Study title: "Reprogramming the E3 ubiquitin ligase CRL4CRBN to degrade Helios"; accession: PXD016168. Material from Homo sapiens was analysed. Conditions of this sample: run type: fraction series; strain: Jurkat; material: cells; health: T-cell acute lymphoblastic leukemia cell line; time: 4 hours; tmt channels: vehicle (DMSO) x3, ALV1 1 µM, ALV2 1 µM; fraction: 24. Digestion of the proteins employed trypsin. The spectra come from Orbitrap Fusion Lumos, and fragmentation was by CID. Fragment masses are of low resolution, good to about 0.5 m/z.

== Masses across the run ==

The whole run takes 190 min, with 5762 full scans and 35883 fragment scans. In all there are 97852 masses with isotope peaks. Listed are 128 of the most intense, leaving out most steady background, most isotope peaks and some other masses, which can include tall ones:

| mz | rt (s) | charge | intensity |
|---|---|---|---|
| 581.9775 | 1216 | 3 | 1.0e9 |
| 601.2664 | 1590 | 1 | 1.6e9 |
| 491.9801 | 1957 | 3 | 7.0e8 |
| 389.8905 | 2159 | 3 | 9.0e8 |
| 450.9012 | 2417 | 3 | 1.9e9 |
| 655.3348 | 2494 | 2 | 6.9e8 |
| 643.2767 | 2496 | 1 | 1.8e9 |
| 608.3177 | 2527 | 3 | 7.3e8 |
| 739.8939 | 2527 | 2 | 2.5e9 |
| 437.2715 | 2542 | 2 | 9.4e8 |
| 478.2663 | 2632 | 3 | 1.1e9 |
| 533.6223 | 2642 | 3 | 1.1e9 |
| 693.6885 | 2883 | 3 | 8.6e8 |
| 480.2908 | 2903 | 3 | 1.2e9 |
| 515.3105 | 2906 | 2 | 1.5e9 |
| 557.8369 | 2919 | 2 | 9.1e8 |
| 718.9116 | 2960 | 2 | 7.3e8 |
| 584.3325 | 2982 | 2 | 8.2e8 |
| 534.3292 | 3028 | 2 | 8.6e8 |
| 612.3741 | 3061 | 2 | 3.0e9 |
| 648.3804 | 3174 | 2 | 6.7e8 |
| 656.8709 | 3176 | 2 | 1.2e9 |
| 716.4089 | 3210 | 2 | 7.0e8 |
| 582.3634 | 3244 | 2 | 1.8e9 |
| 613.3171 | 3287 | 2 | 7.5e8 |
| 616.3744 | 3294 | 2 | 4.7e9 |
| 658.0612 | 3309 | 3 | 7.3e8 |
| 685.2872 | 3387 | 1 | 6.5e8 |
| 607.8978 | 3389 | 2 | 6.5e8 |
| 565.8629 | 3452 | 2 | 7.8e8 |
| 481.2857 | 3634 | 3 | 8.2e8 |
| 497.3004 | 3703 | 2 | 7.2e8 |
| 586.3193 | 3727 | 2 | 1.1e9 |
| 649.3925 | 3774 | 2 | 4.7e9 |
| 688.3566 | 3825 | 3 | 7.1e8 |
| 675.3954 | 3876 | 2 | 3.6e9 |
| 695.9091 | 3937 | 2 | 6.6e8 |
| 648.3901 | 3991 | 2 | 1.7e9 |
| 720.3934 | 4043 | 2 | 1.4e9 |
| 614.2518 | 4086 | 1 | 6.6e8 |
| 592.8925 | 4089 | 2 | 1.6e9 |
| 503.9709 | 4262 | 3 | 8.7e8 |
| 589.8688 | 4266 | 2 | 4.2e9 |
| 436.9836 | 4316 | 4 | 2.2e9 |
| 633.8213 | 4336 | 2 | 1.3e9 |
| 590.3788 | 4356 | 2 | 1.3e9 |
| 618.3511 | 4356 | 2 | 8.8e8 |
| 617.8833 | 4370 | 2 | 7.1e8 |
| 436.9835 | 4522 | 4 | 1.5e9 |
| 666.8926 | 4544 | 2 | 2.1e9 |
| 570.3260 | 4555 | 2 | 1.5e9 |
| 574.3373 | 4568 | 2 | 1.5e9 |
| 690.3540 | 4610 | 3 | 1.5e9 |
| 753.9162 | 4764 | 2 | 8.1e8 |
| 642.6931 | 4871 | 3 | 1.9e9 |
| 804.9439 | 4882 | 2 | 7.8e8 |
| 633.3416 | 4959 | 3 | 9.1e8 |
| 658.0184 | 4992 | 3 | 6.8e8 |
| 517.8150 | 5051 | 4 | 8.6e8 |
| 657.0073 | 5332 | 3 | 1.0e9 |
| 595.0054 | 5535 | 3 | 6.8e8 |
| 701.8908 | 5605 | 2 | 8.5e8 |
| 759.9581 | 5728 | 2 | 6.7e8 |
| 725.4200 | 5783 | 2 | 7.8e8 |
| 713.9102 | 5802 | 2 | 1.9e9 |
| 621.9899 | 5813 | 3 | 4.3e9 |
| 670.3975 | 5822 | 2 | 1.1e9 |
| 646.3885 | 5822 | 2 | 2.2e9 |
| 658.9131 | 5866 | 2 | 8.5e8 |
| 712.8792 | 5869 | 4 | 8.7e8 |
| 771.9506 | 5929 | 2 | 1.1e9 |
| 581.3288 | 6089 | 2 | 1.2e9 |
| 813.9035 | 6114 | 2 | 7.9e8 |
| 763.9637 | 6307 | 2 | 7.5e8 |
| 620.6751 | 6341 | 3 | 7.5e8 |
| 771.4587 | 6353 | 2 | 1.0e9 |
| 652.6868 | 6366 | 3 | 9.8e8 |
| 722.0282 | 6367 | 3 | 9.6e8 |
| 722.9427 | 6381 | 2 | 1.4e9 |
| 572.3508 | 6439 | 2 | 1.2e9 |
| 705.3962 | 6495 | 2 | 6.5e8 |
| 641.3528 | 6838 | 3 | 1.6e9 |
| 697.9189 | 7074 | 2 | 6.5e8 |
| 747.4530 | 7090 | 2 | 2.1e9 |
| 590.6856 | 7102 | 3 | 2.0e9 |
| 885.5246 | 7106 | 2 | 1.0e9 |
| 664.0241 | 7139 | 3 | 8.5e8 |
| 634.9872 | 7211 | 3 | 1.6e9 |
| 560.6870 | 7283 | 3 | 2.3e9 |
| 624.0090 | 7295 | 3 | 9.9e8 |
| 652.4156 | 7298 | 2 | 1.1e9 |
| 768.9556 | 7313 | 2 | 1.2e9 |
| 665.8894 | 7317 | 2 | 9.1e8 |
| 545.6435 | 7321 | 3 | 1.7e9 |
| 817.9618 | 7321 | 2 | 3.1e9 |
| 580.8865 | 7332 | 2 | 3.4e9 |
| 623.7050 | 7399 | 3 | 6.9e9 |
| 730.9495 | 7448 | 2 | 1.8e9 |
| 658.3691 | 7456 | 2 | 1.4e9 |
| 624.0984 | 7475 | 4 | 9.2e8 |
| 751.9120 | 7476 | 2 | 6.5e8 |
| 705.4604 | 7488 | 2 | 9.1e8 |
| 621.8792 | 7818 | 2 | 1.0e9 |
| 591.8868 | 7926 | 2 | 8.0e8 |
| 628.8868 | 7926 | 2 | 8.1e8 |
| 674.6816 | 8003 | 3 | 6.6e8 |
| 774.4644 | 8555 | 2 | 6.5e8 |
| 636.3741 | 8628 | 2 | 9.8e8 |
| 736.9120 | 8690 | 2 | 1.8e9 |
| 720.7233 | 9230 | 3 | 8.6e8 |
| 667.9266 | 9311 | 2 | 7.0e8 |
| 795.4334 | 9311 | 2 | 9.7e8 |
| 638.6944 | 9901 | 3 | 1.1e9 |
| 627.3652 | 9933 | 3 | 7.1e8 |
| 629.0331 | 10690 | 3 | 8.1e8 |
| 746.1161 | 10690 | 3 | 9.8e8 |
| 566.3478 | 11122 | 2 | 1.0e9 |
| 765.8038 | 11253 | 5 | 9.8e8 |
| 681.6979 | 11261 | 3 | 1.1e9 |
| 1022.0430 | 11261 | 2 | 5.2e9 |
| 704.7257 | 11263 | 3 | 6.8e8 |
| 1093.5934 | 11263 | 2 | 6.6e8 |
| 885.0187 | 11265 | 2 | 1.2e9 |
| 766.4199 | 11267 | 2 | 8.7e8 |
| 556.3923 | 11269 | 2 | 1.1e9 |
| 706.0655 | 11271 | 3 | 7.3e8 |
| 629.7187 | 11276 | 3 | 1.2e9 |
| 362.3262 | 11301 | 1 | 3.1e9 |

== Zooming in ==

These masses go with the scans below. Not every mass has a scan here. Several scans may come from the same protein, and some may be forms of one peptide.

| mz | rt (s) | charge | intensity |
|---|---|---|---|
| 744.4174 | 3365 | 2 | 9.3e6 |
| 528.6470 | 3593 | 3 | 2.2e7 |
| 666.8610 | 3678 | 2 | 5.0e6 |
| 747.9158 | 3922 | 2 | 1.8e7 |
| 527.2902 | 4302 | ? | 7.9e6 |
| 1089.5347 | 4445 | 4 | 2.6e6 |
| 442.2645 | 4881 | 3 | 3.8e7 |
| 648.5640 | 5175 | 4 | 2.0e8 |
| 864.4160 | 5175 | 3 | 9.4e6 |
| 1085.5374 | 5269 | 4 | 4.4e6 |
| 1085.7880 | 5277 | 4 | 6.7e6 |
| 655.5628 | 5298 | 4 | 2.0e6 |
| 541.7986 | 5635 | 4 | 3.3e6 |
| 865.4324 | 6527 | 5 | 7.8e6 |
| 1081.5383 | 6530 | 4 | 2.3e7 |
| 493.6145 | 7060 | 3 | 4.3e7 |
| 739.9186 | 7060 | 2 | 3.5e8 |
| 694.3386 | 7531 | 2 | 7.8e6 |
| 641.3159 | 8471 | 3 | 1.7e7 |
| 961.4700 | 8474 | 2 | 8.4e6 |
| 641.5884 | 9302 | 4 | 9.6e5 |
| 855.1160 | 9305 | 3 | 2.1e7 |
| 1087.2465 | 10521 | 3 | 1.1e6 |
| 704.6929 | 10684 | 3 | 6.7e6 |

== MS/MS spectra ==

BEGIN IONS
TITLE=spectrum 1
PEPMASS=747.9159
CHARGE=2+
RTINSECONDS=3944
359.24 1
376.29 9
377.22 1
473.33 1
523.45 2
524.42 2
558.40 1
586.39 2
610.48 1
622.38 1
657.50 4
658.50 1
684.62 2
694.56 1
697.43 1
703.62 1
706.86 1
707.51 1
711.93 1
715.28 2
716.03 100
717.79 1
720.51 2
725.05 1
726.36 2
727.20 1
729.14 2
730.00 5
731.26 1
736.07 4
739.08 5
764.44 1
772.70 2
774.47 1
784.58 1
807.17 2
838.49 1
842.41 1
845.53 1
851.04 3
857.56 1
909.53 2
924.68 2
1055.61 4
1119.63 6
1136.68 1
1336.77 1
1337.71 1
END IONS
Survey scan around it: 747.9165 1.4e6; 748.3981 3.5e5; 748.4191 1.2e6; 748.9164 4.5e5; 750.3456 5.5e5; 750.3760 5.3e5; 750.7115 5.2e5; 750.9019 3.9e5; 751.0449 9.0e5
Peak identities: y1 +K(+229.16) at 376.29; b3 +(+229.16)-ENI at 586.39; b4 +A at 657.50; b5-H2O at 726.36; precursor-H2O++ at 739.08; y1 isotope at 377.22; b4 isotope at 658.50
Peptide: (+229.16)-ENIASLM(+15.99)DK(+229.16)
How sure: confident, 99%
Protein: Serine/threonine-protein kinase VRK1 (VRK1, Q99986)

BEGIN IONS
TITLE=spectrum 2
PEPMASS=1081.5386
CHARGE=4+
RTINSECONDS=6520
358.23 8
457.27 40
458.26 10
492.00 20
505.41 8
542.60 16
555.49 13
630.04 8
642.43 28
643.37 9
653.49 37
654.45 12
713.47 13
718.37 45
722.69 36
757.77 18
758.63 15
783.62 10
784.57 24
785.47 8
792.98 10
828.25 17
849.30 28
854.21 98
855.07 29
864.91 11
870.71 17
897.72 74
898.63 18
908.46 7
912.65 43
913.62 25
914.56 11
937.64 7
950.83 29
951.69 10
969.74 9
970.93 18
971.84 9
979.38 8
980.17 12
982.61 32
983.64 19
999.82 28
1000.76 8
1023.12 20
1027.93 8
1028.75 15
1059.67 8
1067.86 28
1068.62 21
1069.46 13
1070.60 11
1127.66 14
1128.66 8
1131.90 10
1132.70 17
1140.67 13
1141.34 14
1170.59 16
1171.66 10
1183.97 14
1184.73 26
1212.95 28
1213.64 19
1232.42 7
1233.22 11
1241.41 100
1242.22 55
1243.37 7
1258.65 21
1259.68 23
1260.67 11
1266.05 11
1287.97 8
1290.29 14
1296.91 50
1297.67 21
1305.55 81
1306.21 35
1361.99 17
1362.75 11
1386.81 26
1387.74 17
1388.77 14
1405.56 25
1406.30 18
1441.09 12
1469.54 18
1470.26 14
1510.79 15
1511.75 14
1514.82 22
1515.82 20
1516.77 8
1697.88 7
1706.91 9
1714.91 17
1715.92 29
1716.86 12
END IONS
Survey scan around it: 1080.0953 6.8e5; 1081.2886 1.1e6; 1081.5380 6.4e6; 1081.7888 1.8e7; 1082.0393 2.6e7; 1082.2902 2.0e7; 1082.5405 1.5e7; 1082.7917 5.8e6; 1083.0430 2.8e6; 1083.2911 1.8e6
Peak identities: y2 +EK(+229.16) at 505.41; y3 +H at 642.43; y6 +PQD at 982.61; y6++ at 492.00; y7++ +T at 542.60; y13 at 1706.91; y13++ at 854.21; y14++ +S at 897.72; y16++ +GF at 999.82; y19++ +QPG at 1140.67; y21++ +GS at 1212.95; y22++ +G at 1241.41; y23++ +Q at 1305.55; y24++ +I at 1361.99; y24+++ at 908.46; y25++ +S at 1405.56; y27++ +GA at 1469.54; b1 +(+229.16)-Q at 358.23; b2 +V at 457.27; b4 +PV at 653.49; b5 +M at 784.57; b6 +Q at 912.65; b7 +G at 969.74; b9 +TG at 1127.66; b10 +M at 1258.65; b10++ at 630.04; b11 +Q at 1386.81; b12++ +G at 722.69; b13 +A at 1514.82; b15 +SI at 1714.91; b2 isotope at 458.26; y3 isotope at 643.37; b4 isotope at 654.45; b5 isotope at 785.47; b6 isotope at 913.62; y6 isotope at 983.64; b9 isotope at 1128.66; b11 isotope at 1387.74; b13 isotope at 1515.82
Peptide: (+229.16)-QVPVMQGTGMQGASIQGGSQPGGFSPGQNQVTPQDHEK(+229.16)
How sure: confident, 99%
Protein: Cleavage stimulation factor subunit 2 (CSTF2, P33240)

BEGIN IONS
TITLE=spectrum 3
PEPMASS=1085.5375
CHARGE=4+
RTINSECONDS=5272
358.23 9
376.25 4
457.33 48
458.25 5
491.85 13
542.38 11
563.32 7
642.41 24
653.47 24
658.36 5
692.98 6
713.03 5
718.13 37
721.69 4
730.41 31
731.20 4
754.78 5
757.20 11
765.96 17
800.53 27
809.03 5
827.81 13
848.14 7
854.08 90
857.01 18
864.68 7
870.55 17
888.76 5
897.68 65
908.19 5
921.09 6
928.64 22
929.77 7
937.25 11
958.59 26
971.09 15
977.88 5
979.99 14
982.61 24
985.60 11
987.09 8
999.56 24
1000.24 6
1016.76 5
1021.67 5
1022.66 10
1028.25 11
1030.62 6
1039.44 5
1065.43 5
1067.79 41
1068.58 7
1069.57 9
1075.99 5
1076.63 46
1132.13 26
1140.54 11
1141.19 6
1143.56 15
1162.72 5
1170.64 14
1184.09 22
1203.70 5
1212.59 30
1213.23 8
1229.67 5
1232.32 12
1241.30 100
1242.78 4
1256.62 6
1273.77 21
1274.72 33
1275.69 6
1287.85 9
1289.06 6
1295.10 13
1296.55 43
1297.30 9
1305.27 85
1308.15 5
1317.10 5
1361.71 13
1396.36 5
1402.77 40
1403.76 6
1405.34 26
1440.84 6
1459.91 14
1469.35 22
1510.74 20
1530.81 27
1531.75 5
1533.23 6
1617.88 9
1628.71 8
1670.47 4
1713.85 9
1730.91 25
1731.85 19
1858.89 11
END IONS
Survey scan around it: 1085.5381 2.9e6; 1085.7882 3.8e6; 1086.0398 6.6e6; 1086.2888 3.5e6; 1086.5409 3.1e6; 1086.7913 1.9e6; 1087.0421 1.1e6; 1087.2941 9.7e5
Compared with scan 2, this peptide measures about 16.00 Da heavier. Recurring here: scan 2's y16++, y19++, y21++, y22++, y23++, y24++, y25++ and y27++. Shifted by that mass: scan 2's b5 to 800.53, b6 to 928.64, b7 to 985.60, b9 to 1143.56, b10 to 1274.72.
Peak identities: y1 +K(+229.16) at 376.25; y3 +HE at 642.41; y6 +PQD at 982.61; y6++ at 491.85; y7++ +T at 542.38; y10++ +NQV at 713.03; y13++ +PGQ at 854.08; y14++ +S at 897.68; y15++ +F at 971.09; y16++ +G at 999.56; y17++ +G at 1028.25; y18++ +P at 1076.63; y19++ +Q at 1140.54; y20++ +S at 1184.09; y21++ +G at 1212.59; y22++ +G at 1241.30; y22+++ at 827.81; y23++ +Q at 1305.27; y23+++ at 870.55; y24++ +I at 1361.71; y25++ +S at 1405.34; y25+++ at 937.25; y26++ +A at 1440.84; y27++ +G at 1469.35; y27+++ at 979.99; y28++ +Q at 1533.23; y28+++ at 1022.66; y36+++ at 1295.10; b1 +(+229.16)-Q at 358.23; b2 +V at 457.33; b4 +PV at 653.47; b5 +M(+15.99) at 800.53; b6 +Q at 928.64; b7 +G at 985.60; b9 +TG at 1143.56; b10 +M at 1274.72; b11 +Q at 1402.77; b12 +G at 1459.91; b13 +A at 1530.81; b13++ at 765.96; b14 +S at 1617.88; b15 +I at 1730.91; b16 +Q at 1858.89; b17++ +G at 958.59; b19++ +GS at 1030.62; b24++ at 1273.77; b25++ +S at 1317.10; y21-H2O++ at 1203.70; y22-H2O++ at 1232.32; y25-H2O++ at 1396.36; b8-NH3 at 1069.57; b15-NH3 at 1713.85; b19-H2O++ at 1021.67; b22-H2O++ at 1162.72; b25-H2O++ at 1308.15; b32-H2O++ at 1670.47; b2 isotope at 458.25; b6 isotope at 929.77; b10 isotope at 1275.69; b11 isotope at 1403.76; b13 isotope at 1531.75; b15 isotope at 1731.85
Peptide: (+229.16)-QVPVM(+15.99)QGTGMQGASIQGGSQPGGFSPGQNQVTPQDHEK(+229.16)
How sure: confident, 99%
Protein: Cleavage stimulation factor subunit 2 (CSTF2, P33240)

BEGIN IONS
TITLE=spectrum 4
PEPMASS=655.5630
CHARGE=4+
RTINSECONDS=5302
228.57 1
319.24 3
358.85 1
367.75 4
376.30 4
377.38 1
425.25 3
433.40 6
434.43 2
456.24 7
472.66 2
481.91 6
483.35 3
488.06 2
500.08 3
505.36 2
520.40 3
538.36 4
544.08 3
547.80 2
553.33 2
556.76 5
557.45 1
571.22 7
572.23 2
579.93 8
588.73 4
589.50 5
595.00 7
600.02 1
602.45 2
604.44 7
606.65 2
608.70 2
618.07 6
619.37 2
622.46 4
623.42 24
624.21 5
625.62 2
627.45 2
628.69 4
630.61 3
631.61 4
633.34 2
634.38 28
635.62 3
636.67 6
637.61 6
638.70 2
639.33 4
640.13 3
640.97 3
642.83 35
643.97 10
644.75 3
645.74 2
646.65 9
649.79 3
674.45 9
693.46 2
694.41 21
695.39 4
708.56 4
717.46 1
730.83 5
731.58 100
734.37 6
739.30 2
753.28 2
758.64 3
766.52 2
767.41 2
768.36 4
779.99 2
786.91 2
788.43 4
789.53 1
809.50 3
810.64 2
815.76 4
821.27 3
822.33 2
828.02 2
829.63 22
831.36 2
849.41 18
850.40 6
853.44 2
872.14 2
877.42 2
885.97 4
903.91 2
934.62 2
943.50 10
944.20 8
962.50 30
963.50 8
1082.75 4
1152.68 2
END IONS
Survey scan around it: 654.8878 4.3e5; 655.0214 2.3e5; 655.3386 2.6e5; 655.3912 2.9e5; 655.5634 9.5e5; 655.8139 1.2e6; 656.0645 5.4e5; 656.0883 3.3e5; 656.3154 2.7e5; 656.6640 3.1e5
Peak identities: y3 +GSR at 319.24; y4 +H at 456.24; y6 +YD at 734.37; y7 +D at 849.41; y8 +L at 962.50; y10++ +PV at 579.93; y17+++ at 642.83; b4 at 694.41; b5 +D at 809.50; b10++ at 674.45; b11++ +N at 731.58; b13++ +PV at 829.63; b14++ +L at 885.97; b15++ +D at 943.50; y7-H2O at 831.36; b4 isotope at 695.39; y7 isotope at 850.40
Peptide: (+229.16)-DSFDDRGPS(+27.99)LNPVLDYDHGSR
How sure: fairly confident, 85%
Protein: Matrin-3 (MATR3, P43243)

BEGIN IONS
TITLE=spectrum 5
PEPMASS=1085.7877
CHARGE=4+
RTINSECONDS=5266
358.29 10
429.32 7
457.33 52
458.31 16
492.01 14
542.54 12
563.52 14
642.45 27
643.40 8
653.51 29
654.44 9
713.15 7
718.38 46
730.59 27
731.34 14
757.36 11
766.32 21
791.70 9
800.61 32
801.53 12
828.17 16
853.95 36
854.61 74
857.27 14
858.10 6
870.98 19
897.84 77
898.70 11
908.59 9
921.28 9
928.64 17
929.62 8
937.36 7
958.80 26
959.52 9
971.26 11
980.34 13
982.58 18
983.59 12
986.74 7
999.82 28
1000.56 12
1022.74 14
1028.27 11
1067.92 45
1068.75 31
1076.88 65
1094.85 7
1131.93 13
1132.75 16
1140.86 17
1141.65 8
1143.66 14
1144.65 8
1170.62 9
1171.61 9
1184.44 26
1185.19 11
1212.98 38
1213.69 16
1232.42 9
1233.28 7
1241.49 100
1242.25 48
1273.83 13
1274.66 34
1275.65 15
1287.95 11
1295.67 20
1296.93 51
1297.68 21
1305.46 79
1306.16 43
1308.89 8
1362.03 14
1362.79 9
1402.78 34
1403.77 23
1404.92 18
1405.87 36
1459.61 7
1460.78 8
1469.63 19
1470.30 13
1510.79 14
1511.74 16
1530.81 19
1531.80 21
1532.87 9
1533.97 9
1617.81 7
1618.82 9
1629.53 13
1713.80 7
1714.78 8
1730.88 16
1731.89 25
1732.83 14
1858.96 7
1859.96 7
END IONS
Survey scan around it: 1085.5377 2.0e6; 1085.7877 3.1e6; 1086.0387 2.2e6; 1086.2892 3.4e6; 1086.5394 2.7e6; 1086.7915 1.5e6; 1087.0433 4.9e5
Peak identities: y3 +HEK(+229.16) at 642.45; y4 +D at 757.36; y6 +PQ at 982.58; y6++ at 492.01; y7++ +T at 542.54; y10++ +NQV at 713.15; y13++ +PGQ at 853.95; y14++ +S at 897.84; y15++ +F at 971.26; y17++ +GG at 1028.27; y18++ +P at 1076.88; y19++ +Q at 1140.86; y20++ +S at 1184.44; y21++ +G at 1212.98; y22++ +G at 1241.49; y23++ +Q at 1305.46; y24++ +I at 1362.03; y25+++ +S at 937.36; y27++ +GA at 1469.63; b1 +(+229.16)-Q at 358.29; b2 +V at 457.33; b4 +PV at 653.51; b5 +M(+15.99) at 800.61; b6 +Q at 928.64; b9 +GTG at 1143.66; b10 +M at 1274.66; b11 +Q at 1402.78; b13 +GA at 1530.81; b14 +S at 1617.81; b15 +I at 1730.88; b16 +Q at 1858.96; b20++ at 1094.85; b22++ +PG at 1171.61; b24++ +GF at 1273.83; b15-NH3 at 1713.80; a2 at 429.32; b2 isotope at 458.31; y3 isotope at 643.40; b4 isotope at 654.44; b5 isotope at 801.53; b6 isotope at 929.62; y6 isotope at 983.59; b9 isotope at 1144.65; b10 isotope at 1275.65; b11 isotope at 1403.77; b13 isotope at 1531.80; b15-NH3 isotope at 1714.78; b16 isotope at 1859.96
Peptide: (+229.16)-QVPVM(+15.99)QGTGMQGASIQGGSQPGGFSPGQNQVTPQDHEK(+229.16) with an M+1 precursor
How sure: tentative, 45%
Lower-ranked matches: (+229.16)-QVPVM(+15.99)QGTGMQGASIQGGSQPGGFSPGQN(+0.98)QVTPQDHEK(+229.16) (doubtful, 30%); (+229.16)-QVPVM(+15.99)QGTGMQGASIQGGSQPGGFSPGQNQ(+0.98)VTPQDHEK(+229.16) (doubtful, 10%); (+229.16)-QVPVM(+15.99)QGTGMQGASIQGGSQPGGFSPGQ(+0.98)NQVTPQDHEK(+229.16) (doubtful, 5%)
Protein: Cleavage stimulation factor subunit 2 (CSTF2, P33240)

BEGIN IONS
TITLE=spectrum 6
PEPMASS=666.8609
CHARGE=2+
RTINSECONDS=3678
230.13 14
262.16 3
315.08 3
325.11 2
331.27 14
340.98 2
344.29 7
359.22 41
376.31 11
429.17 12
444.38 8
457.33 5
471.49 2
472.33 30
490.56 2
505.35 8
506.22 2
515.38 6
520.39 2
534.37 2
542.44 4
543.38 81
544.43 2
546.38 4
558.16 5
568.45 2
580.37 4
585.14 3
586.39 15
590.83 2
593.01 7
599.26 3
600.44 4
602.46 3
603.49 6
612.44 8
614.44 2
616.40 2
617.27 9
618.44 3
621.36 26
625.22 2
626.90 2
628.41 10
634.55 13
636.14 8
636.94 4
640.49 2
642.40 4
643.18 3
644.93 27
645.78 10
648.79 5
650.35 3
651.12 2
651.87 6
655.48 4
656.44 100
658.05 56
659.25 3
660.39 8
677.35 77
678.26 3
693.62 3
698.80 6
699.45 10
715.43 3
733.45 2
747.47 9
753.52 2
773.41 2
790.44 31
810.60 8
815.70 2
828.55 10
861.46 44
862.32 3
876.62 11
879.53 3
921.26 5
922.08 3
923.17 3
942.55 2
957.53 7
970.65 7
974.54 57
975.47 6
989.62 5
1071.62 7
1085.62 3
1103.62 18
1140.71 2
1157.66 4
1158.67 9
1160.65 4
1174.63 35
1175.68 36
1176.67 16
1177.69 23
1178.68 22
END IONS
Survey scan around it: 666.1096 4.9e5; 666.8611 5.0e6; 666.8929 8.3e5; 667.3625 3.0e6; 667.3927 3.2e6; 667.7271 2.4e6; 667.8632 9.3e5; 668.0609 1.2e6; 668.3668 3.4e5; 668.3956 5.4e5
Peak identities: y2 +SR at 262.16; y5 +GC(+57.02)T at 580.37; y6 +P at 677.35; y7 +L at 790.44; y8 +A at 861.46; y9 +L at 974.54; b1 +(+229.16)-E at 359.22; b2 +L at 472.33; b3 +A at 543.38; b4 +L at 656.44; b5 +P at 753.52; b6 +G at 810.60; b7 +C(+57.02) at 970.65; b8 +T at 1071.62; b9 +S at 1158.67; y4-H2O at 505.35; y6-NH3 at 660.39; y7-NH3 at 773.41; y9-NH3 at 957.53; b9-H2O at 1140.71; a1 at 331.27; a2 at 444.38; a3 at 515.38; a4 at 628.41; precursor-H2O++ at 658.05; b3 isotope at 544.43; y6 isotope at 678.26; y8 isotope at 862.32; y9 isotope at 975.47
Peptide: (+229.16)-ELALPGC(+57.02)TSR
How sure: confident, 99%
Protein: Uncharacterized protein C15orf39 (C15orf39, Q6ZRI6)

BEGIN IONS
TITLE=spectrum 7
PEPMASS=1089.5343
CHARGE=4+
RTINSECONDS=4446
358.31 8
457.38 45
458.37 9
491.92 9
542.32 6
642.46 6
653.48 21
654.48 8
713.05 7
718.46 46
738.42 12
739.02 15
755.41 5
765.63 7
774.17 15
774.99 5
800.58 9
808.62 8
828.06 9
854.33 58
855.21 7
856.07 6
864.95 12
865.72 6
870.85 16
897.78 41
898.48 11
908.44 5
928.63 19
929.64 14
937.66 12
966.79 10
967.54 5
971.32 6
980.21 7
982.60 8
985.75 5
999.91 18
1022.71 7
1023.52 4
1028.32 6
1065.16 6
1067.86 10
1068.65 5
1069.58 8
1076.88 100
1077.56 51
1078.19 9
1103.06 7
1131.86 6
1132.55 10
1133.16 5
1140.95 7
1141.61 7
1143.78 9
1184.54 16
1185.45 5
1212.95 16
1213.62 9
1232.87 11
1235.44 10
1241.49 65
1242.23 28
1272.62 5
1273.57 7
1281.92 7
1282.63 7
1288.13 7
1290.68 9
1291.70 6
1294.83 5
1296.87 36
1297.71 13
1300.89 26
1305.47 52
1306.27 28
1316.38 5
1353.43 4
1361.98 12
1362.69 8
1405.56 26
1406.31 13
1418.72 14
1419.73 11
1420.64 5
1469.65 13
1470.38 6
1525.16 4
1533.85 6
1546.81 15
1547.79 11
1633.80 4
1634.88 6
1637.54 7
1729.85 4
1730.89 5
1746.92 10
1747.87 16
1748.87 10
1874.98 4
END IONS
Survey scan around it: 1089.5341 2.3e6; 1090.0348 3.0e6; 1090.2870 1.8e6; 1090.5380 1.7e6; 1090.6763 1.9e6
Against scan 3, this peptide measures about 15.99 Da heavier. Recurring here: that scan's y21++, y22++, y22+++, y23++, y23+++, y24++, y25++ and y27++. Shifted by that mass, divided by the ion's charge: that scan's b10 to 1290.68, b11 to 1418.72, b13 to 1546.81, b13++ to 774.17, b14 to 1633.80.
Peak identities: y3 +HEK(+229.16) at 642.46; y6 +PQD at 982.60; y6++ at 491.92; y7++ +T at 542.32; y10++ +NQV at 713.05; y13++ +PGQ at 854.33; y14++ +S at 897.78; y18++ at 1076.88; y20++ +SQ at 1184.54; y21++ +G at 1212.95; y22++ +G at 1241.49; y22+++ at 828.06; y23++ +Q at 1305.47; y23+++ at 870.85; y24++ +I at 1361.98; y25++ +S at 1405.56; y27++ +GA at 1469.65; b2 +(+229.16)-QV at 457.38; b4 +PV at 653.48; b5 +M(+15.99) at 800.58; b6 +Q at 928.63; b9 +GTG at 1143.78; b10 +M(+15.99) at 1290.68; b11 +Q at 1418.72; b12++ +G at 738.42; b13 +A at 1546.81; b13++ at 774.17; b14 +S at 1633.80; b15 +I at 1746.92; b16 +Q at 1874.98; b7-H2O at 967.54; b8-NH3 at 1069.58; b15-NH3 at 1729.85; b25-H2O++ at 1316.38; b2 isotope at 458.37; b4 isotope at 654.48; b6 isotope at 929.64; b10 isotope at 1291.70; b11 isotope at 1419.73; b13 isotope at 1547.79; b15-NH3 isotope at 1730.89
Peptide: (+229.16)-QVPVM(+15.99)QGTGM(+15.99)QGASIQGGSQPGGFSPGQNQVTPQDHEK(+229.16)
How sure: confident, 99%
Protein: Cleavage stimulation factor subunit 2 (CSTF2, P33240)

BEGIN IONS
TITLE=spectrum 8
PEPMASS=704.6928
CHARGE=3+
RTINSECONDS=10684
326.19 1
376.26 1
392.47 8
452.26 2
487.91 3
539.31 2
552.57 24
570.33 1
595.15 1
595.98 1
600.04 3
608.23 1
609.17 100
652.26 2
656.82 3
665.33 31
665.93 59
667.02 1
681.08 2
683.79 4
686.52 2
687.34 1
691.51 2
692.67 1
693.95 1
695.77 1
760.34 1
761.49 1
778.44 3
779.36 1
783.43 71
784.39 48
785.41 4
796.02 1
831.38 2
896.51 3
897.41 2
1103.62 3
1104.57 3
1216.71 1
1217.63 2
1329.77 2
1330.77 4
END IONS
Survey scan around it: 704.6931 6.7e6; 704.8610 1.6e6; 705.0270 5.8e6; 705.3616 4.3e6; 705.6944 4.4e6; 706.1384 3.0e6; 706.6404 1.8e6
Peak identities: y5 at 539.31; y7 +PF at 783.43; y7++ at 392.47; y8 +L at 896.51; b5 at 778.44; b7++ +PV at 487.91; b8 +E at 1103.62; b8++ at 552.57; b9++ +L at 609.17; b10 +L at 1329.77; b10++ at 665.33; b9-H2O++ at 600.04; b5 isotope at 779.36
Peptide: (+229.16)-MQDSSPVELLPFSPQAH
How sure: confident, 99%
Protein: Uncharacterized protein C15orf39 (C15orf39, Q6ZRI6)

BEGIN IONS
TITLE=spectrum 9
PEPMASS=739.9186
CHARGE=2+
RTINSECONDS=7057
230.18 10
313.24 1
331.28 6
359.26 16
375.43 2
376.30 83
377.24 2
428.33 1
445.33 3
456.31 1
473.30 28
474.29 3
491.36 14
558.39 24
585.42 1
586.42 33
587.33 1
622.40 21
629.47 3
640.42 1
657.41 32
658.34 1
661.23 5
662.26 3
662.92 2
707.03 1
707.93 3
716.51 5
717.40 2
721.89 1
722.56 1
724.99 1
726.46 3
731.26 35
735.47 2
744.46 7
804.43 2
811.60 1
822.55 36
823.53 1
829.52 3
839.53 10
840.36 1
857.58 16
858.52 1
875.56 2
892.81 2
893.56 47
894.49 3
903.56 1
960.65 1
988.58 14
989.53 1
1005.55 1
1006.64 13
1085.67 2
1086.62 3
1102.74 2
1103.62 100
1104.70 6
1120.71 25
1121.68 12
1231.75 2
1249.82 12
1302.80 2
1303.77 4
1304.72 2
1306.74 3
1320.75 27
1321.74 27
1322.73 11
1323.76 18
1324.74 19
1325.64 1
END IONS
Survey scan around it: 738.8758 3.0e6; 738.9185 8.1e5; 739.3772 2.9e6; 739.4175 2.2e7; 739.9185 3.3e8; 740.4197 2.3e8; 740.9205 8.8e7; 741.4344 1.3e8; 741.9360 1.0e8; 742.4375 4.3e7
Against scan 1, the neutral mass is about 15.99 Da lighter. Shared peaks include that scan's b3, b4 and y1.
Peak identities: y1 +K(+229.16) at 376.30; y2 +D at 491.36; y3 +M at 622.40; y5 +SL at 822.55; y6 +A at 893.56; y7 +I at 1006.64; y8 +N at 1120.71; b1 +(+229.16)-E at 359.26; b2 +N at 473.30; b3 +I at 586.42; b4 +A at 657.41; b5 +S at 744.46; b6 +L at 857.58; b7 +M at 988.58; b8 +D at 1103.62; y5-H2O at 804.43; y8-H2O at 1102.74; b5-H2O at 726.46; b6-H2O at 839.53; b8-H2O at 1085.67; b8-NH3 at 1086.62; a1 at 331.28; a2 at 445.33; a3 at 558.39; a4 at 629.47; a5 at 716.51; a6 at 829.52; precursor-H2O++ at 731.26; y1 isotope at 377.24; b3 isotope at 587.33; b4 isotope at 658.34; y5 isotope at 823.53; b6-H2O isotope at 840.36; b6 isotope at 858.52; y6 isotope at 894.49; b8 isotope at 1104.70; y8 isotope at 1121.68
Peptide: (+229.16)-ENIASLMDK(+229.16)
How sure: confident, 99%
Protein: Serine/threonine-protein kinase VRK1 (VRK1, Q99986)

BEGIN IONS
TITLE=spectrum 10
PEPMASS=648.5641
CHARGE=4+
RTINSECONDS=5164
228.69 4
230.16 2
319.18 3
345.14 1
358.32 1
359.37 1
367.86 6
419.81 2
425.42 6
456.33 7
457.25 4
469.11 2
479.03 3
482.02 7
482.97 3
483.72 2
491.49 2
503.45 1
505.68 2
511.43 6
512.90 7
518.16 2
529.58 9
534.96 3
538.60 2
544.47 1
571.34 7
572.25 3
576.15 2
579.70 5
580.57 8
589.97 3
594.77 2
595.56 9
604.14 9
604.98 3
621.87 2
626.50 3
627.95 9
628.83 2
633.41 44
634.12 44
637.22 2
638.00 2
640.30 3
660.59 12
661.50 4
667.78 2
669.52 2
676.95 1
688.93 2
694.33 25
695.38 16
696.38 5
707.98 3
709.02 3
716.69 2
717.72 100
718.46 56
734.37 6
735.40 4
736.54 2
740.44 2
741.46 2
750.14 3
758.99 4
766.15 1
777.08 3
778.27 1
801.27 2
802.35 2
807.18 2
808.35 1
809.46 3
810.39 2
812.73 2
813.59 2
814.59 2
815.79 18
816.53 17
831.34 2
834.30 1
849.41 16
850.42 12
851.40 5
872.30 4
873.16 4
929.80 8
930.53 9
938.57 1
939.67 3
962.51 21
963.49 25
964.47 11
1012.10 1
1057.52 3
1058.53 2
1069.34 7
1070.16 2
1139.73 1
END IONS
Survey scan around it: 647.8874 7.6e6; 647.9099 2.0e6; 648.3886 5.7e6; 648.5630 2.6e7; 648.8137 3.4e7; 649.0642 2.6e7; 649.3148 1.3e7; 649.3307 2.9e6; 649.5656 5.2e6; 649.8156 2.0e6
Compared with scan 4, this peptide measures about 28.00 Da lighter. Shared peaks include scan 4's b4, b5, y3, y4, y6, y7 and y8. Moved by the same mass, divided by the ion's charge: scan 4's b10++ to 660.59, b11++ to 717.72, b13++ to 815.79, y17+++ to 633.41.
Peak identities: y3 +GSR at 319.18; y4 +H at 456.33; y5 +D at 571.34; y6 +Y at 734.37; y7 +D at 849.41; y8 +L at 962.51; y17+++ at 633.41; b4 at 694.33; b5 +D at 809.46; b9++ at 604.14; b10++ +L at 660.59; b11++ +N at 717.72; b13++ +PV at 815.79; y11-H2O++ or y17-NH3+++ at 627.95; y5 isotope at 572.25; b5 isotope at 810.39
Peptide: (+229.16)-DSFDDRGPSLNPVLDYDHGSR
How sure: confident, 99%
Protein: Matrin-3 (MATR3, P43243)

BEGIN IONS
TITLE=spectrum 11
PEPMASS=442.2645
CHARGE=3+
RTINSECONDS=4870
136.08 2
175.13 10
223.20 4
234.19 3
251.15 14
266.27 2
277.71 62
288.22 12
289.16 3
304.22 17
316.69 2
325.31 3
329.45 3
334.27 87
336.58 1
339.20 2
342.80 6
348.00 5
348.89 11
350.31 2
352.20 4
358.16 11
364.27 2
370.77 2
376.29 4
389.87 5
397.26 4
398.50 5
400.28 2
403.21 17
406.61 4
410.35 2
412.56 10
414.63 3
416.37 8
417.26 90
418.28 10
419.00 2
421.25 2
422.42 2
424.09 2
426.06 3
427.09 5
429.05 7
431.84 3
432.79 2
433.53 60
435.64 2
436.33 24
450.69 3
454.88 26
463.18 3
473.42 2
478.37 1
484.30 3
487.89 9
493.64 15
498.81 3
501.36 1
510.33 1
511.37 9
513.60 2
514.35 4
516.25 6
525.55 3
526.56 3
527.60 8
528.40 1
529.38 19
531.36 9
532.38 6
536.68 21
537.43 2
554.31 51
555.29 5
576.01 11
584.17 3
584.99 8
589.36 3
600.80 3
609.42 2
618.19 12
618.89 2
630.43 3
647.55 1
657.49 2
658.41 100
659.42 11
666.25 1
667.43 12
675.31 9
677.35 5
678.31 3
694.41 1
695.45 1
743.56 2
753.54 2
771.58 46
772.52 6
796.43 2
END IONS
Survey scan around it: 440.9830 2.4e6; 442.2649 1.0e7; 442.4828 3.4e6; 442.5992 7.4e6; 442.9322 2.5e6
Peak identities: y1 +R at 175.13; y2 +E at 304.22; y3 +I at 417.26; y4 +H at 554.31; y4++ at 277.71; y5 +L at 667.43; y5++ at 334.27; y6 +E at 796.43; y8++ +SL at 498.81; b2 +(+229.16)-VS at 416.37; b3 +L at 529.38; b4 +E at 658.41; b5 +L at 771.58; b6++ +H at 454.88; b8++ +IE at 576.01; b7++ or b3-H2O at 511.37; precursor-H2O+++ at 436.33; y3 isotope at 418.28; y4 isotope at 555.29; b4 isotope at 659.42; b5 isotope at 772.52
Peptide: (+229.16)-VSLELHIER
How sure: confident, 99%
Protein: Nuclear pore complex protein Nup85 (NUP85, Q9BW27)

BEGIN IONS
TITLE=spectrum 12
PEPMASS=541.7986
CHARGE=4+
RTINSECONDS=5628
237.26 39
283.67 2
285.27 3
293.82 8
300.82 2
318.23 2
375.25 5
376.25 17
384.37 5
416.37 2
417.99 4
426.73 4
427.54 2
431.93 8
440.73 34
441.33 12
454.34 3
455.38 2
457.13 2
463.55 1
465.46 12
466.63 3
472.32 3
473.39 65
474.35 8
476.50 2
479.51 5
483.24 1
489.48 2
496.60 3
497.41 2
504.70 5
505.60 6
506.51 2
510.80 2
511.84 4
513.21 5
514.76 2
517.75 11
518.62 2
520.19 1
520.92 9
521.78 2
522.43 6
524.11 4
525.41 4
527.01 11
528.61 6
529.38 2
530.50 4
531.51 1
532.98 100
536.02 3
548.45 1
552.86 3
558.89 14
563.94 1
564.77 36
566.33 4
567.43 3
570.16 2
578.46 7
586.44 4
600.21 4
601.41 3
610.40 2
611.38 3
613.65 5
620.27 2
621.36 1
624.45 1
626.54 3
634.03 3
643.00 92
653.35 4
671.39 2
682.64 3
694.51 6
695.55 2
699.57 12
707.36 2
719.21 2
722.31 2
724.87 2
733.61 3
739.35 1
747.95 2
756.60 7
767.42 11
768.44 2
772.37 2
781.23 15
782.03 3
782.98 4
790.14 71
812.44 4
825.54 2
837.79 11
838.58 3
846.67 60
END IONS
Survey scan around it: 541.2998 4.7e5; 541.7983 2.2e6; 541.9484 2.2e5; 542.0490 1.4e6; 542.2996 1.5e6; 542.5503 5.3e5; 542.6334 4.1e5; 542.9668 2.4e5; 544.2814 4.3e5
Peak identities: y1 +K(+229.16) at 376.25; y2 +P at 473.39; y2++ at 237.26; y3 +L at 586.44; y3++ at 293.82; y4 +L at 699.57; y7++ +FHG at 520.92; y9++ +ED at 643.00; b3 +RGA at 285.27; b6 +PPS at 566.33; b7 +S at 653.35; b8 +N at 767.42; b9++ +I at 440.73; b15++ at 790.14; b15+++ at 527.01; b16++ +L at 846.67; b16+++ at 564.77; y2 isotope at 474.35; b8 isotope at 768.44
Peptide: RGAPPSSNIEDFHGLLPK(+229.16)
How sure: confident, 99%
Protein: Matrin-3 (MATR3, P43243)

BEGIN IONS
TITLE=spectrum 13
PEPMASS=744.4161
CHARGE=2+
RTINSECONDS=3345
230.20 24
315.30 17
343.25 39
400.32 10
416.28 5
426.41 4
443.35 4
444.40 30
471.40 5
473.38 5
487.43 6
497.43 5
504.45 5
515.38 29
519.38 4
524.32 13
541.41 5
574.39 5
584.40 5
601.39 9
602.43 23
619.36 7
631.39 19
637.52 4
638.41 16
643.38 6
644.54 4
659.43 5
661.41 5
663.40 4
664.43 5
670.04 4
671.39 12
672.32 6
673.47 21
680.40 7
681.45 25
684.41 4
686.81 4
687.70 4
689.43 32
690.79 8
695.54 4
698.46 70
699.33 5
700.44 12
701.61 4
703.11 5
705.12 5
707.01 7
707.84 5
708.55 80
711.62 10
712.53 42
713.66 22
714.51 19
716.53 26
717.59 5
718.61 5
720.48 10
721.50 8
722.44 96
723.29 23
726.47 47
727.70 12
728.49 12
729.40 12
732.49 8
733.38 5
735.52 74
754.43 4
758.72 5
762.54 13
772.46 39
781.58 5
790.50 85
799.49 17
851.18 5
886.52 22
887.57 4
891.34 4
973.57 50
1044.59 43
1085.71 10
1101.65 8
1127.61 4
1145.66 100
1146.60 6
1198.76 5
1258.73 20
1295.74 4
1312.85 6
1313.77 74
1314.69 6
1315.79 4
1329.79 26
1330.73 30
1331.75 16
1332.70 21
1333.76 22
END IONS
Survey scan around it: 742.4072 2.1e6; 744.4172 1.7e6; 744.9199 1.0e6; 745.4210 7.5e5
Peak identities: y4 at 504.45; y5 +P at 601.39; y6 +P at 698.46; y7 +T at 799.49; y7++ at 400.32; y8 +S at 886.52; y9 +S at 973.57; y10 +A at 1044.59; y11 +T at 1145.66; b1 +(+229.16)-L at 343.25; b2 +T at 444.40; b3 +A at 515.38; b4 +S at 602.43; b5 +S at 689.43; b6 +T at 790.50; b7 +P at 887.57; b9 +PT at 1085.71; b10 +L at 1198.76; b11 +D at 1313.77; y6-H2O at 680.40; y6-NH3 at 681.45; y11-H2O at 1127.61; b2-H2O at 426.41; b3-H2O at 497.43; b5-H2O at 671.39; b6-H2O at 772.46; b11-H2O at 1295.74; a1 at 315.30; a2 at 416.28; a4 at 574.39; a5 at 661.41; a6 at 762.54; precursor-H2O++ at 735.52; b5-H2O isotope at 672.32; y6 isotope at 699.33; y11 isotope at 1146.60; b11 isotope at 1314.69
Peptide: (+229.16)-LTASSTPPTLDR
How sure: confident, 99%
Protein: Exportin-4 (XPO4, Q9C0E2)

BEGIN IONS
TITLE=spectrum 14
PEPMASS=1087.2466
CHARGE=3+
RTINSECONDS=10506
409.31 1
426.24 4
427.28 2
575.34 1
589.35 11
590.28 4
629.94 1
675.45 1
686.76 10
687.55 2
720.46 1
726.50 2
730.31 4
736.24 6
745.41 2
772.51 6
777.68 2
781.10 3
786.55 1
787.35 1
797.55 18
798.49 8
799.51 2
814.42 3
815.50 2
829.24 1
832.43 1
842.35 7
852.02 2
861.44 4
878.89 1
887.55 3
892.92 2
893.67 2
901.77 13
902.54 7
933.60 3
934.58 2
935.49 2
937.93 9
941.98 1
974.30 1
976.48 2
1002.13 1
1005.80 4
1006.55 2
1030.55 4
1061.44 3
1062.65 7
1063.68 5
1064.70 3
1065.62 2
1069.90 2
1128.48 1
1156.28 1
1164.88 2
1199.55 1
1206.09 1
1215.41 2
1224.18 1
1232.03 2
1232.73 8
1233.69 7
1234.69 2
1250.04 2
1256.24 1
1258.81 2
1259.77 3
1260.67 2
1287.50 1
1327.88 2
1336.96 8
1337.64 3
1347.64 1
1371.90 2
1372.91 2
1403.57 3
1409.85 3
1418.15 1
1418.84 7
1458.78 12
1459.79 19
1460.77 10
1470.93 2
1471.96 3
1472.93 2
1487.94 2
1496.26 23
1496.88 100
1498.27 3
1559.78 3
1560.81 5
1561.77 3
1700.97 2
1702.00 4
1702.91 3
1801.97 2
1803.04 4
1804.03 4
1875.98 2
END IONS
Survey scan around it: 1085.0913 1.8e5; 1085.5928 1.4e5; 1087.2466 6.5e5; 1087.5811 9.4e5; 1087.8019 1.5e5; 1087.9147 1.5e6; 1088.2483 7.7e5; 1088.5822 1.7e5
Peak identities: y4 at 426.24; y5 +Y at 589.35; y9 at 933.60; y12 +PAM at 1232.73; y14 +PE at 1458.78; y15 +T at 1559.78; b5 at 726.50; b6 +A at 797.55; b9 +PPA at 1062.65; b11 +PV at 1258.81; b12++ +I at 686.76; b13 +V at 1470.93; b16 +TET at 1801.97; b16++ at 901.77; b27++ at 1496.26; y8-H2O at 814.42; b18-H2O++ at 1005.80; y4 isotope at 427.28; y5 isotope at 590.28; b6 isotope at 798.49; y8-H2O isotope at 815.50; b9 isotope at 1063.68; y12 isotope at 1233.69
Peptide: (+229.16)-TAPVQAPPAPVIVTETPEPAMTSGVYRPPG
How sure: confident, 99%
Protein: Protein CDV3 homolog (CDV3, Q9UKY7)

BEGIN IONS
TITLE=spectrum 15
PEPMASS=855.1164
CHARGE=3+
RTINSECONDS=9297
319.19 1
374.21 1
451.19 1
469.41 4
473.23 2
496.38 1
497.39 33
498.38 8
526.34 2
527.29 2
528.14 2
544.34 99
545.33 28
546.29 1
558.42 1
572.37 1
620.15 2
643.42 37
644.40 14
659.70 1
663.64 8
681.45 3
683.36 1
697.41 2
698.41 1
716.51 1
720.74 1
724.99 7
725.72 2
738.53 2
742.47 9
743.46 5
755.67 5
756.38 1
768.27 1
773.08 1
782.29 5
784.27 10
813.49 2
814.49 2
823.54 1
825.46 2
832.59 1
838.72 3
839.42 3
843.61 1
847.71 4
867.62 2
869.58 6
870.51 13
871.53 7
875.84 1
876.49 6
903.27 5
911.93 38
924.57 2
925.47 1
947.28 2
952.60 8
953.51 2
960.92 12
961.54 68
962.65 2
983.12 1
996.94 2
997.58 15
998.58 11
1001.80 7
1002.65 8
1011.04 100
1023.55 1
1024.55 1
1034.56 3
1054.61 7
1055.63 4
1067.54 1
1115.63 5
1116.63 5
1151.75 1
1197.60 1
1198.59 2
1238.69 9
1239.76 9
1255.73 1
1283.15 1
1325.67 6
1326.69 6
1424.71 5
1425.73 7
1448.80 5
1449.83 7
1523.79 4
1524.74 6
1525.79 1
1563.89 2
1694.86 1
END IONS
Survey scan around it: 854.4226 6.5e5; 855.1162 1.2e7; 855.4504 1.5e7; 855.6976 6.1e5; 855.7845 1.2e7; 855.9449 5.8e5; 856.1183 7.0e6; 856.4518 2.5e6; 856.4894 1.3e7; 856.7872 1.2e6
Peak identities: y5 at 544.34; y6 +V at 643.42; y7 +V at 742.47; y8 +A at 813.49; y9 +G at 870.51; y11 +NM at 1115.63; y13 +PI at 1325.67; y15++ +PS at 755.67; y16++ +G at 784.27; b3 +(+229.16)-GPI at 497.39; b5 +PS at 681.45; b7 +GM at 869.58; b8 +Q at 997.58; b9 +G at 1054.61; b11 +PS at 1238.69; b13 +PI at 1448.80; b13++ at 724.99; b17++ at 911.93; b18++ +V at 960.92; y5-H2O at 526.34; y5-NH3 at 527.29; a3 at 469.41; b3 isotope at 498.38; y5 isotope at 545.33; y6 isotope at 644.40; y7 isotope at 743.46; y9 isotope at 871.53; b8 isotope at 998.58; b9 isotope at 1055.63; y13 isotope at 1326.69
Peptide: (+229.16)-GPIPSGMQGPSPINMGAVVPQGSR
How sure: confident, 99%
Protein: Cleavage stimulation factor subunit 2 (CSTF2, P33240)

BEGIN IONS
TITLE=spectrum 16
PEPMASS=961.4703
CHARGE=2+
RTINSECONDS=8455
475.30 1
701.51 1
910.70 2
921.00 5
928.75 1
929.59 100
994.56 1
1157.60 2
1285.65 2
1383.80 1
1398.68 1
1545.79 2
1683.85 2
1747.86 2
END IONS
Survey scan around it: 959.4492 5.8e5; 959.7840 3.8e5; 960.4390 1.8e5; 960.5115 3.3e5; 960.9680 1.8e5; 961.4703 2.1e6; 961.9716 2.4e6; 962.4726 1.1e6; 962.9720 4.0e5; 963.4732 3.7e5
Peak identities: y4 at 475.30; y8 at 994.56; y9 +Y at 1157.60; y10 +Q at 1285.65; y11 +L at 1398.68; y12 +F at 1545.79; b12 at 1747.86; b5-H2O at 910.70
Peptide: (+229.16)-M(+15.99)FLQYYLNEQGDR
How sure: fairly confident, 90%
Protein: H/ACA ribonucleoprotein complex subunit 3 (NOP10, Q9NPE3)

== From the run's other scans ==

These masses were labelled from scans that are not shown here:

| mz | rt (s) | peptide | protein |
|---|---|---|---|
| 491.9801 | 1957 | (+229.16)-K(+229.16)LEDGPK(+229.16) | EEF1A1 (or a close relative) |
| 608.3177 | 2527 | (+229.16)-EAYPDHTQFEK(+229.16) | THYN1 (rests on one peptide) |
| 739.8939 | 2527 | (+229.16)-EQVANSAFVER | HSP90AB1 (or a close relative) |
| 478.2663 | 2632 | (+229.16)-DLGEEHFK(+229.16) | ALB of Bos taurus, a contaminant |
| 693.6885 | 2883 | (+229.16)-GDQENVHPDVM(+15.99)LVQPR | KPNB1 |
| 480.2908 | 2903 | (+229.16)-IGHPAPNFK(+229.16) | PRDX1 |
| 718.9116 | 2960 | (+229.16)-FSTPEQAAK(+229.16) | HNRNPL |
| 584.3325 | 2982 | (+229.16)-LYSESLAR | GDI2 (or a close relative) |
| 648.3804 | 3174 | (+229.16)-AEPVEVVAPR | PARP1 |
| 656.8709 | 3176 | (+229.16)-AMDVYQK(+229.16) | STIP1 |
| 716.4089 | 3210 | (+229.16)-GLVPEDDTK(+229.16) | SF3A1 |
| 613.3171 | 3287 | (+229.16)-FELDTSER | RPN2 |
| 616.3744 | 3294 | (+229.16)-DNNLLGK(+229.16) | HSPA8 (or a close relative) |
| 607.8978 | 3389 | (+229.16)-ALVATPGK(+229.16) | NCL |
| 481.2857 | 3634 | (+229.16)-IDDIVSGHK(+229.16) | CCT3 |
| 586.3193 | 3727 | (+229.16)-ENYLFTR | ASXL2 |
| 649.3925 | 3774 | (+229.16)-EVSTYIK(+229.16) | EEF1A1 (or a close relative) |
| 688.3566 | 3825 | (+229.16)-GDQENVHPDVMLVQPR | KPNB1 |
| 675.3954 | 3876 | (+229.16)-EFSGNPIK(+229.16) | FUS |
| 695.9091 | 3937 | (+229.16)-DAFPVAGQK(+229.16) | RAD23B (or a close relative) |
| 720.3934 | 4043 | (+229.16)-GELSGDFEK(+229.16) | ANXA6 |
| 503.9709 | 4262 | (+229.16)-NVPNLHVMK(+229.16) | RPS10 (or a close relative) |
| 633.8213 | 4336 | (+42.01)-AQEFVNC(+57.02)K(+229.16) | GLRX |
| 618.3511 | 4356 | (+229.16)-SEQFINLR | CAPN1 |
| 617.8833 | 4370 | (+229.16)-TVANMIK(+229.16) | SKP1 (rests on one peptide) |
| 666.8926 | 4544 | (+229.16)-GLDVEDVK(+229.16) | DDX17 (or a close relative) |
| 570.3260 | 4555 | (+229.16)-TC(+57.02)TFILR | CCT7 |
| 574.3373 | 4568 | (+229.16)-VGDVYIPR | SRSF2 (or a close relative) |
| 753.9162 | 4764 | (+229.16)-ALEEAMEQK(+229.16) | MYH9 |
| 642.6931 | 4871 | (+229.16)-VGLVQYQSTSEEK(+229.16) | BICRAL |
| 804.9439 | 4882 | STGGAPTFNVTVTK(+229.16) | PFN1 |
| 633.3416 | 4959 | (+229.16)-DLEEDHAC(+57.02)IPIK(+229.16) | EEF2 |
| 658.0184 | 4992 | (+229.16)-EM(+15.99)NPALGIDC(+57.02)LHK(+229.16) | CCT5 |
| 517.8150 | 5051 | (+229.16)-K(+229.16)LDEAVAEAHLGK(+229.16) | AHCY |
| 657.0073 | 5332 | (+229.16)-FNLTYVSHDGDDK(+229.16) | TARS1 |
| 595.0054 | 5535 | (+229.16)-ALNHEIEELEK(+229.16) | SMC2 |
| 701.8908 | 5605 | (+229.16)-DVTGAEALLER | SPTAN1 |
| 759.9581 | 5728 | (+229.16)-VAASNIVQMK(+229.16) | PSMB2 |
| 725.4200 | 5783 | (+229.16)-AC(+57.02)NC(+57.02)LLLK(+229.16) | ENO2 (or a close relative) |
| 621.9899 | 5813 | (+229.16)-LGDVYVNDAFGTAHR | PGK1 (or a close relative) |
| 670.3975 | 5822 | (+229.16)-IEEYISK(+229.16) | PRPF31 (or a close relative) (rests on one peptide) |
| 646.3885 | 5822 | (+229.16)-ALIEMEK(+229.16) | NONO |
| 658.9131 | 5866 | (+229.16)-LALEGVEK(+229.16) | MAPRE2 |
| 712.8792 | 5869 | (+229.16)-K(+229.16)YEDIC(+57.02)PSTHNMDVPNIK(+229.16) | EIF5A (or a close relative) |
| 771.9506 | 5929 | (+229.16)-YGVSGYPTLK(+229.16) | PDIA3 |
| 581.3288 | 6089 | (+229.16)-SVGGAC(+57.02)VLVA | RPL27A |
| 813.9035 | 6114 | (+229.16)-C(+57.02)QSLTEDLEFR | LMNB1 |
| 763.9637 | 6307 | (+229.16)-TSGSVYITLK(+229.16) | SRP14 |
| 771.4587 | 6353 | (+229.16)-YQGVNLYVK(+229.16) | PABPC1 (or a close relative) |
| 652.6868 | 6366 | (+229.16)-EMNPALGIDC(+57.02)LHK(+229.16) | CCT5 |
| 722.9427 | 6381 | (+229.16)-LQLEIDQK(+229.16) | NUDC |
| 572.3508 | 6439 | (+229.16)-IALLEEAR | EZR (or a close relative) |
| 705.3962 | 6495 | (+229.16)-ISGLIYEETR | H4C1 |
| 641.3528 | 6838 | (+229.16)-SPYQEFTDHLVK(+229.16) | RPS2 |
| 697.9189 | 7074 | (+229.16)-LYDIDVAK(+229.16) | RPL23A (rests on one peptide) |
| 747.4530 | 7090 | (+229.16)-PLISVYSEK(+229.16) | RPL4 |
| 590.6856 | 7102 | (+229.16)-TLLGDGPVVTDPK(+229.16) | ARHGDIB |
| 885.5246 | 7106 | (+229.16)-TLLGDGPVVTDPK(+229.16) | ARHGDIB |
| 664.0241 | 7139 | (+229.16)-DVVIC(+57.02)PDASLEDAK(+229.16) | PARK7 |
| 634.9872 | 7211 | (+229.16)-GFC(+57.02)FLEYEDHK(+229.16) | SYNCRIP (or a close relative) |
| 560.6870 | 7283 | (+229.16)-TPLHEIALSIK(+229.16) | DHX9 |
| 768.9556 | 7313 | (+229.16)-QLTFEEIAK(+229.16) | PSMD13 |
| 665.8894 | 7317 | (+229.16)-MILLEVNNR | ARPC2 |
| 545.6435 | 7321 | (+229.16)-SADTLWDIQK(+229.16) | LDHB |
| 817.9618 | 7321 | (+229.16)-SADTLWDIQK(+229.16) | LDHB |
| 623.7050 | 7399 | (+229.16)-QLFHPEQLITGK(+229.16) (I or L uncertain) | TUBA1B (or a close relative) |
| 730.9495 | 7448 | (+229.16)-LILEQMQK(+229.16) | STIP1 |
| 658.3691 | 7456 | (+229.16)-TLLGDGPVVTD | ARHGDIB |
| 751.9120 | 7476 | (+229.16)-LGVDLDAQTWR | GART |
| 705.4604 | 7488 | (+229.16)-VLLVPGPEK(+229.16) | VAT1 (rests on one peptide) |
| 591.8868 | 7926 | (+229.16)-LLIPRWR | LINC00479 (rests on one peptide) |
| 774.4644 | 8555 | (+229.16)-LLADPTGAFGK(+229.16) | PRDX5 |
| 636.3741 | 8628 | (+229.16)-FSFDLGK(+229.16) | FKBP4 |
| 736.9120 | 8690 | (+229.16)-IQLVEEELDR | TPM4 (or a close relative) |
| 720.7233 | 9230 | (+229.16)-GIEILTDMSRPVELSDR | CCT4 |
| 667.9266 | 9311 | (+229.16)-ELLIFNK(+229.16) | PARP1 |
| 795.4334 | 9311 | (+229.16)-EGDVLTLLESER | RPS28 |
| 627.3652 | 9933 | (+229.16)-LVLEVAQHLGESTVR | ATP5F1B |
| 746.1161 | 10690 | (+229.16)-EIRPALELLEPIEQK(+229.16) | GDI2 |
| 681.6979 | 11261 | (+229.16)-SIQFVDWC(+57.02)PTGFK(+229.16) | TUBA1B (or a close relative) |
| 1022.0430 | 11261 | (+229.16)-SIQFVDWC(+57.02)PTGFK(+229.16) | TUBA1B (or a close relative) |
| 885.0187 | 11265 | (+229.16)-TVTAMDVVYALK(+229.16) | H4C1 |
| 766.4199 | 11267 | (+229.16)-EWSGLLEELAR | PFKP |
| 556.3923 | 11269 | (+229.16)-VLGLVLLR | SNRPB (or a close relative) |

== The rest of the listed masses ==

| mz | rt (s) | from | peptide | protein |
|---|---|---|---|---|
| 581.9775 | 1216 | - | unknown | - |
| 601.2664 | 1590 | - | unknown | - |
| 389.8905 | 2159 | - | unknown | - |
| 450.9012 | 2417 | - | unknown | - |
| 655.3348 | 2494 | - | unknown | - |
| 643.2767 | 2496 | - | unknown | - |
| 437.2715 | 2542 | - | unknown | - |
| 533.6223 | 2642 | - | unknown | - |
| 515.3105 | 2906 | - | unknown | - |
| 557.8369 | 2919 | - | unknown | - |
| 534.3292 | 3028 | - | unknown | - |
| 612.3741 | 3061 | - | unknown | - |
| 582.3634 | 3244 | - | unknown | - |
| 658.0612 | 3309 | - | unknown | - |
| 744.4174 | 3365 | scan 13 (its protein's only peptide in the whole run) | (+229.16)-LTASSTPPTLDR | XPO4 (rests on one peptide) |
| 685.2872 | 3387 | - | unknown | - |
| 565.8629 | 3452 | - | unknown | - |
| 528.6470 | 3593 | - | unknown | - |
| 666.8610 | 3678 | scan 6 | (+229.16)-ELALPGC(+57.02)TSR | C15orf39 |
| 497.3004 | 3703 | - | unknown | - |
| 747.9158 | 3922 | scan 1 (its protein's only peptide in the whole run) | (+229.16)-ENIASLM(+15.99)DK(+229.16) | VRK1 (rests on one peptide) |
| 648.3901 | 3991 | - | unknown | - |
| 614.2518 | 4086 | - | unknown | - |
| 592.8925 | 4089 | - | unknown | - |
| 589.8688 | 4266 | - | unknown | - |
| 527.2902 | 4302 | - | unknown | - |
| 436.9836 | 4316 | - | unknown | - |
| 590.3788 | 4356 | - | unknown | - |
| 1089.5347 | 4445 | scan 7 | (+229.16)-QVPVM(+15.99)QGTGM(+15.99)QGASIQGGSQPGGFSPGQNQVTPQDHEK(+229.16) | CSTF2 |
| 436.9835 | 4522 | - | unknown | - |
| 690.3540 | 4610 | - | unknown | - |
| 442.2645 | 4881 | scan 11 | (+229.16)-VSLELHIER | NUP85 |
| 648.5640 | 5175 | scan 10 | (+229.16)-DSFDDRGPSLNPVLDYDHGSR | MATR3 |
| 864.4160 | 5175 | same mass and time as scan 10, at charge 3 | (+229.16)-DSFDDRGPSLNPVLDYDHGSR | MATR3 |
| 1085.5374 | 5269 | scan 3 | (+229.16)-QVPVM(+15.99)QGTGMQGASIQGGSQPGGFSPGQNQVTPQDHEK(+229.16) | CSTF2 |
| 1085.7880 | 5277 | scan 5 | (+229.16)-QVPVM(+15.99)QGTGMQGASIQGGSQPGGFSPGQNQVTPQDHEK(+229.16) with an M+1 precursor (uncertain) | CSTF2 |
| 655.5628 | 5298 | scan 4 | (+229.16)-DSFDDRGPS(+27.99)LNPVLDYDHGSR | MATR3 |
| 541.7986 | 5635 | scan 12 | RGAPPSSNIEDFHGLLPK(+229.16) | MATR3 |
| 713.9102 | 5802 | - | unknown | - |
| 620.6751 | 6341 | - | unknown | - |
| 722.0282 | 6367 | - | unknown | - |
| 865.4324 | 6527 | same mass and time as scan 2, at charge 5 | (+229.16)-QVPVMQGTGMQGASIQGGSQPGGFSPGQNQVTPQDHEK(+229.16) | CSTF2 |
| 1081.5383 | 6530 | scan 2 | (+229.16)-QVPVMQGTGMQGASIQGGSQPGGFSPGQNQVTPQDHEK(+229.16) | CSTF2 |
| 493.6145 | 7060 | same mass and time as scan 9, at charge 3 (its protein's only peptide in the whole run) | (+229.16)-ENIASLMDK(+229.16) | VRK1 (rests on one peptide) |
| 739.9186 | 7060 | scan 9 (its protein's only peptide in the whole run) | (+229.16)-ENIASLMDK(+229.16) | VRK1 (rests on one peptide) |
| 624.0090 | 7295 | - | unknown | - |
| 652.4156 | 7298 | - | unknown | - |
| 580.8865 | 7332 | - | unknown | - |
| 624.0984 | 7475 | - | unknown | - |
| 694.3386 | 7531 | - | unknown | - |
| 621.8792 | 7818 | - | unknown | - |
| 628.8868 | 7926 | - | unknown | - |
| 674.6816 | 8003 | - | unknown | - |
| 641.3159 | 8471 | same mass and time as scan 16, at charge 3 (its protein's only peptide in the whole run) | (+229.16)-M(+15.99)FLQYYLNEQGDR | NOP10 (rests on one peptide) |
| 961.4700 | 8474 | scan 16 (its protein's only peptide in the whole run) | (+229.16)-M(+15.99)FLQYYLNEQGDR | NOP10 (rests on one peptide) |
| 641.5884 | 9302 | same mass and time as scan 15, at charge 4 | (+229.16)-GPIPSGMQGPSPINMGAVVPQGSR | CSTF2 |
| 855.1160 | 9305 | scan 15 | (+229.16)-GPIPSGMQGPSPINMGAVVPQGSR | CSTF2 |
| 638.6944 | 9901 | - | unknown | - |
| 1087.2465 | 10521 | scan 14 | (+229.16)-TAPVQAPPAPVIVTETPEPAMTSGVYRPPG | CDV3 |
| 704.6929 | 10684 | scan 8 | (+229.16)-MQDSSPVELLPFSPQAH | C15orf39 |
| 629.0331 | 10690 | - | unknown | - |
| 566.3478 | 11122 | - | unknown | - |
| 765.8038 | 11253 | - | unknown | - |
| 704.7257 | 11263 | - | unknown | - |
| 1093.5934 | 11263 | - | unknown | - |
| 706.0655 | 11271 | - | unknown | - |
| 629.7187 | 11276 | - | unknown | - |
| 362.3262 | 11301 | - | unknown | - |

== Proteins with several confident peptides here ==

- Scans 2, 3, 5, 7 and 15: 2 peptides of Cleavage stimulation factor subunit 2 (CSTF2, P33240). These scans cover residues 476-537 of its 577 residues.
- Scans 4, 10 and 12: 2 peptides of Matrin-3 (MATR3, P43243). These scans cover residues 187-207 and 270-287 of its 847 residues.
- Scans 6 and 8: 2 peptides of Uncharacterized protein C15orf39 (C15orf39, Q6ZRI6). These scans cover residues 104-120 and 886-895 of its 1047 residues.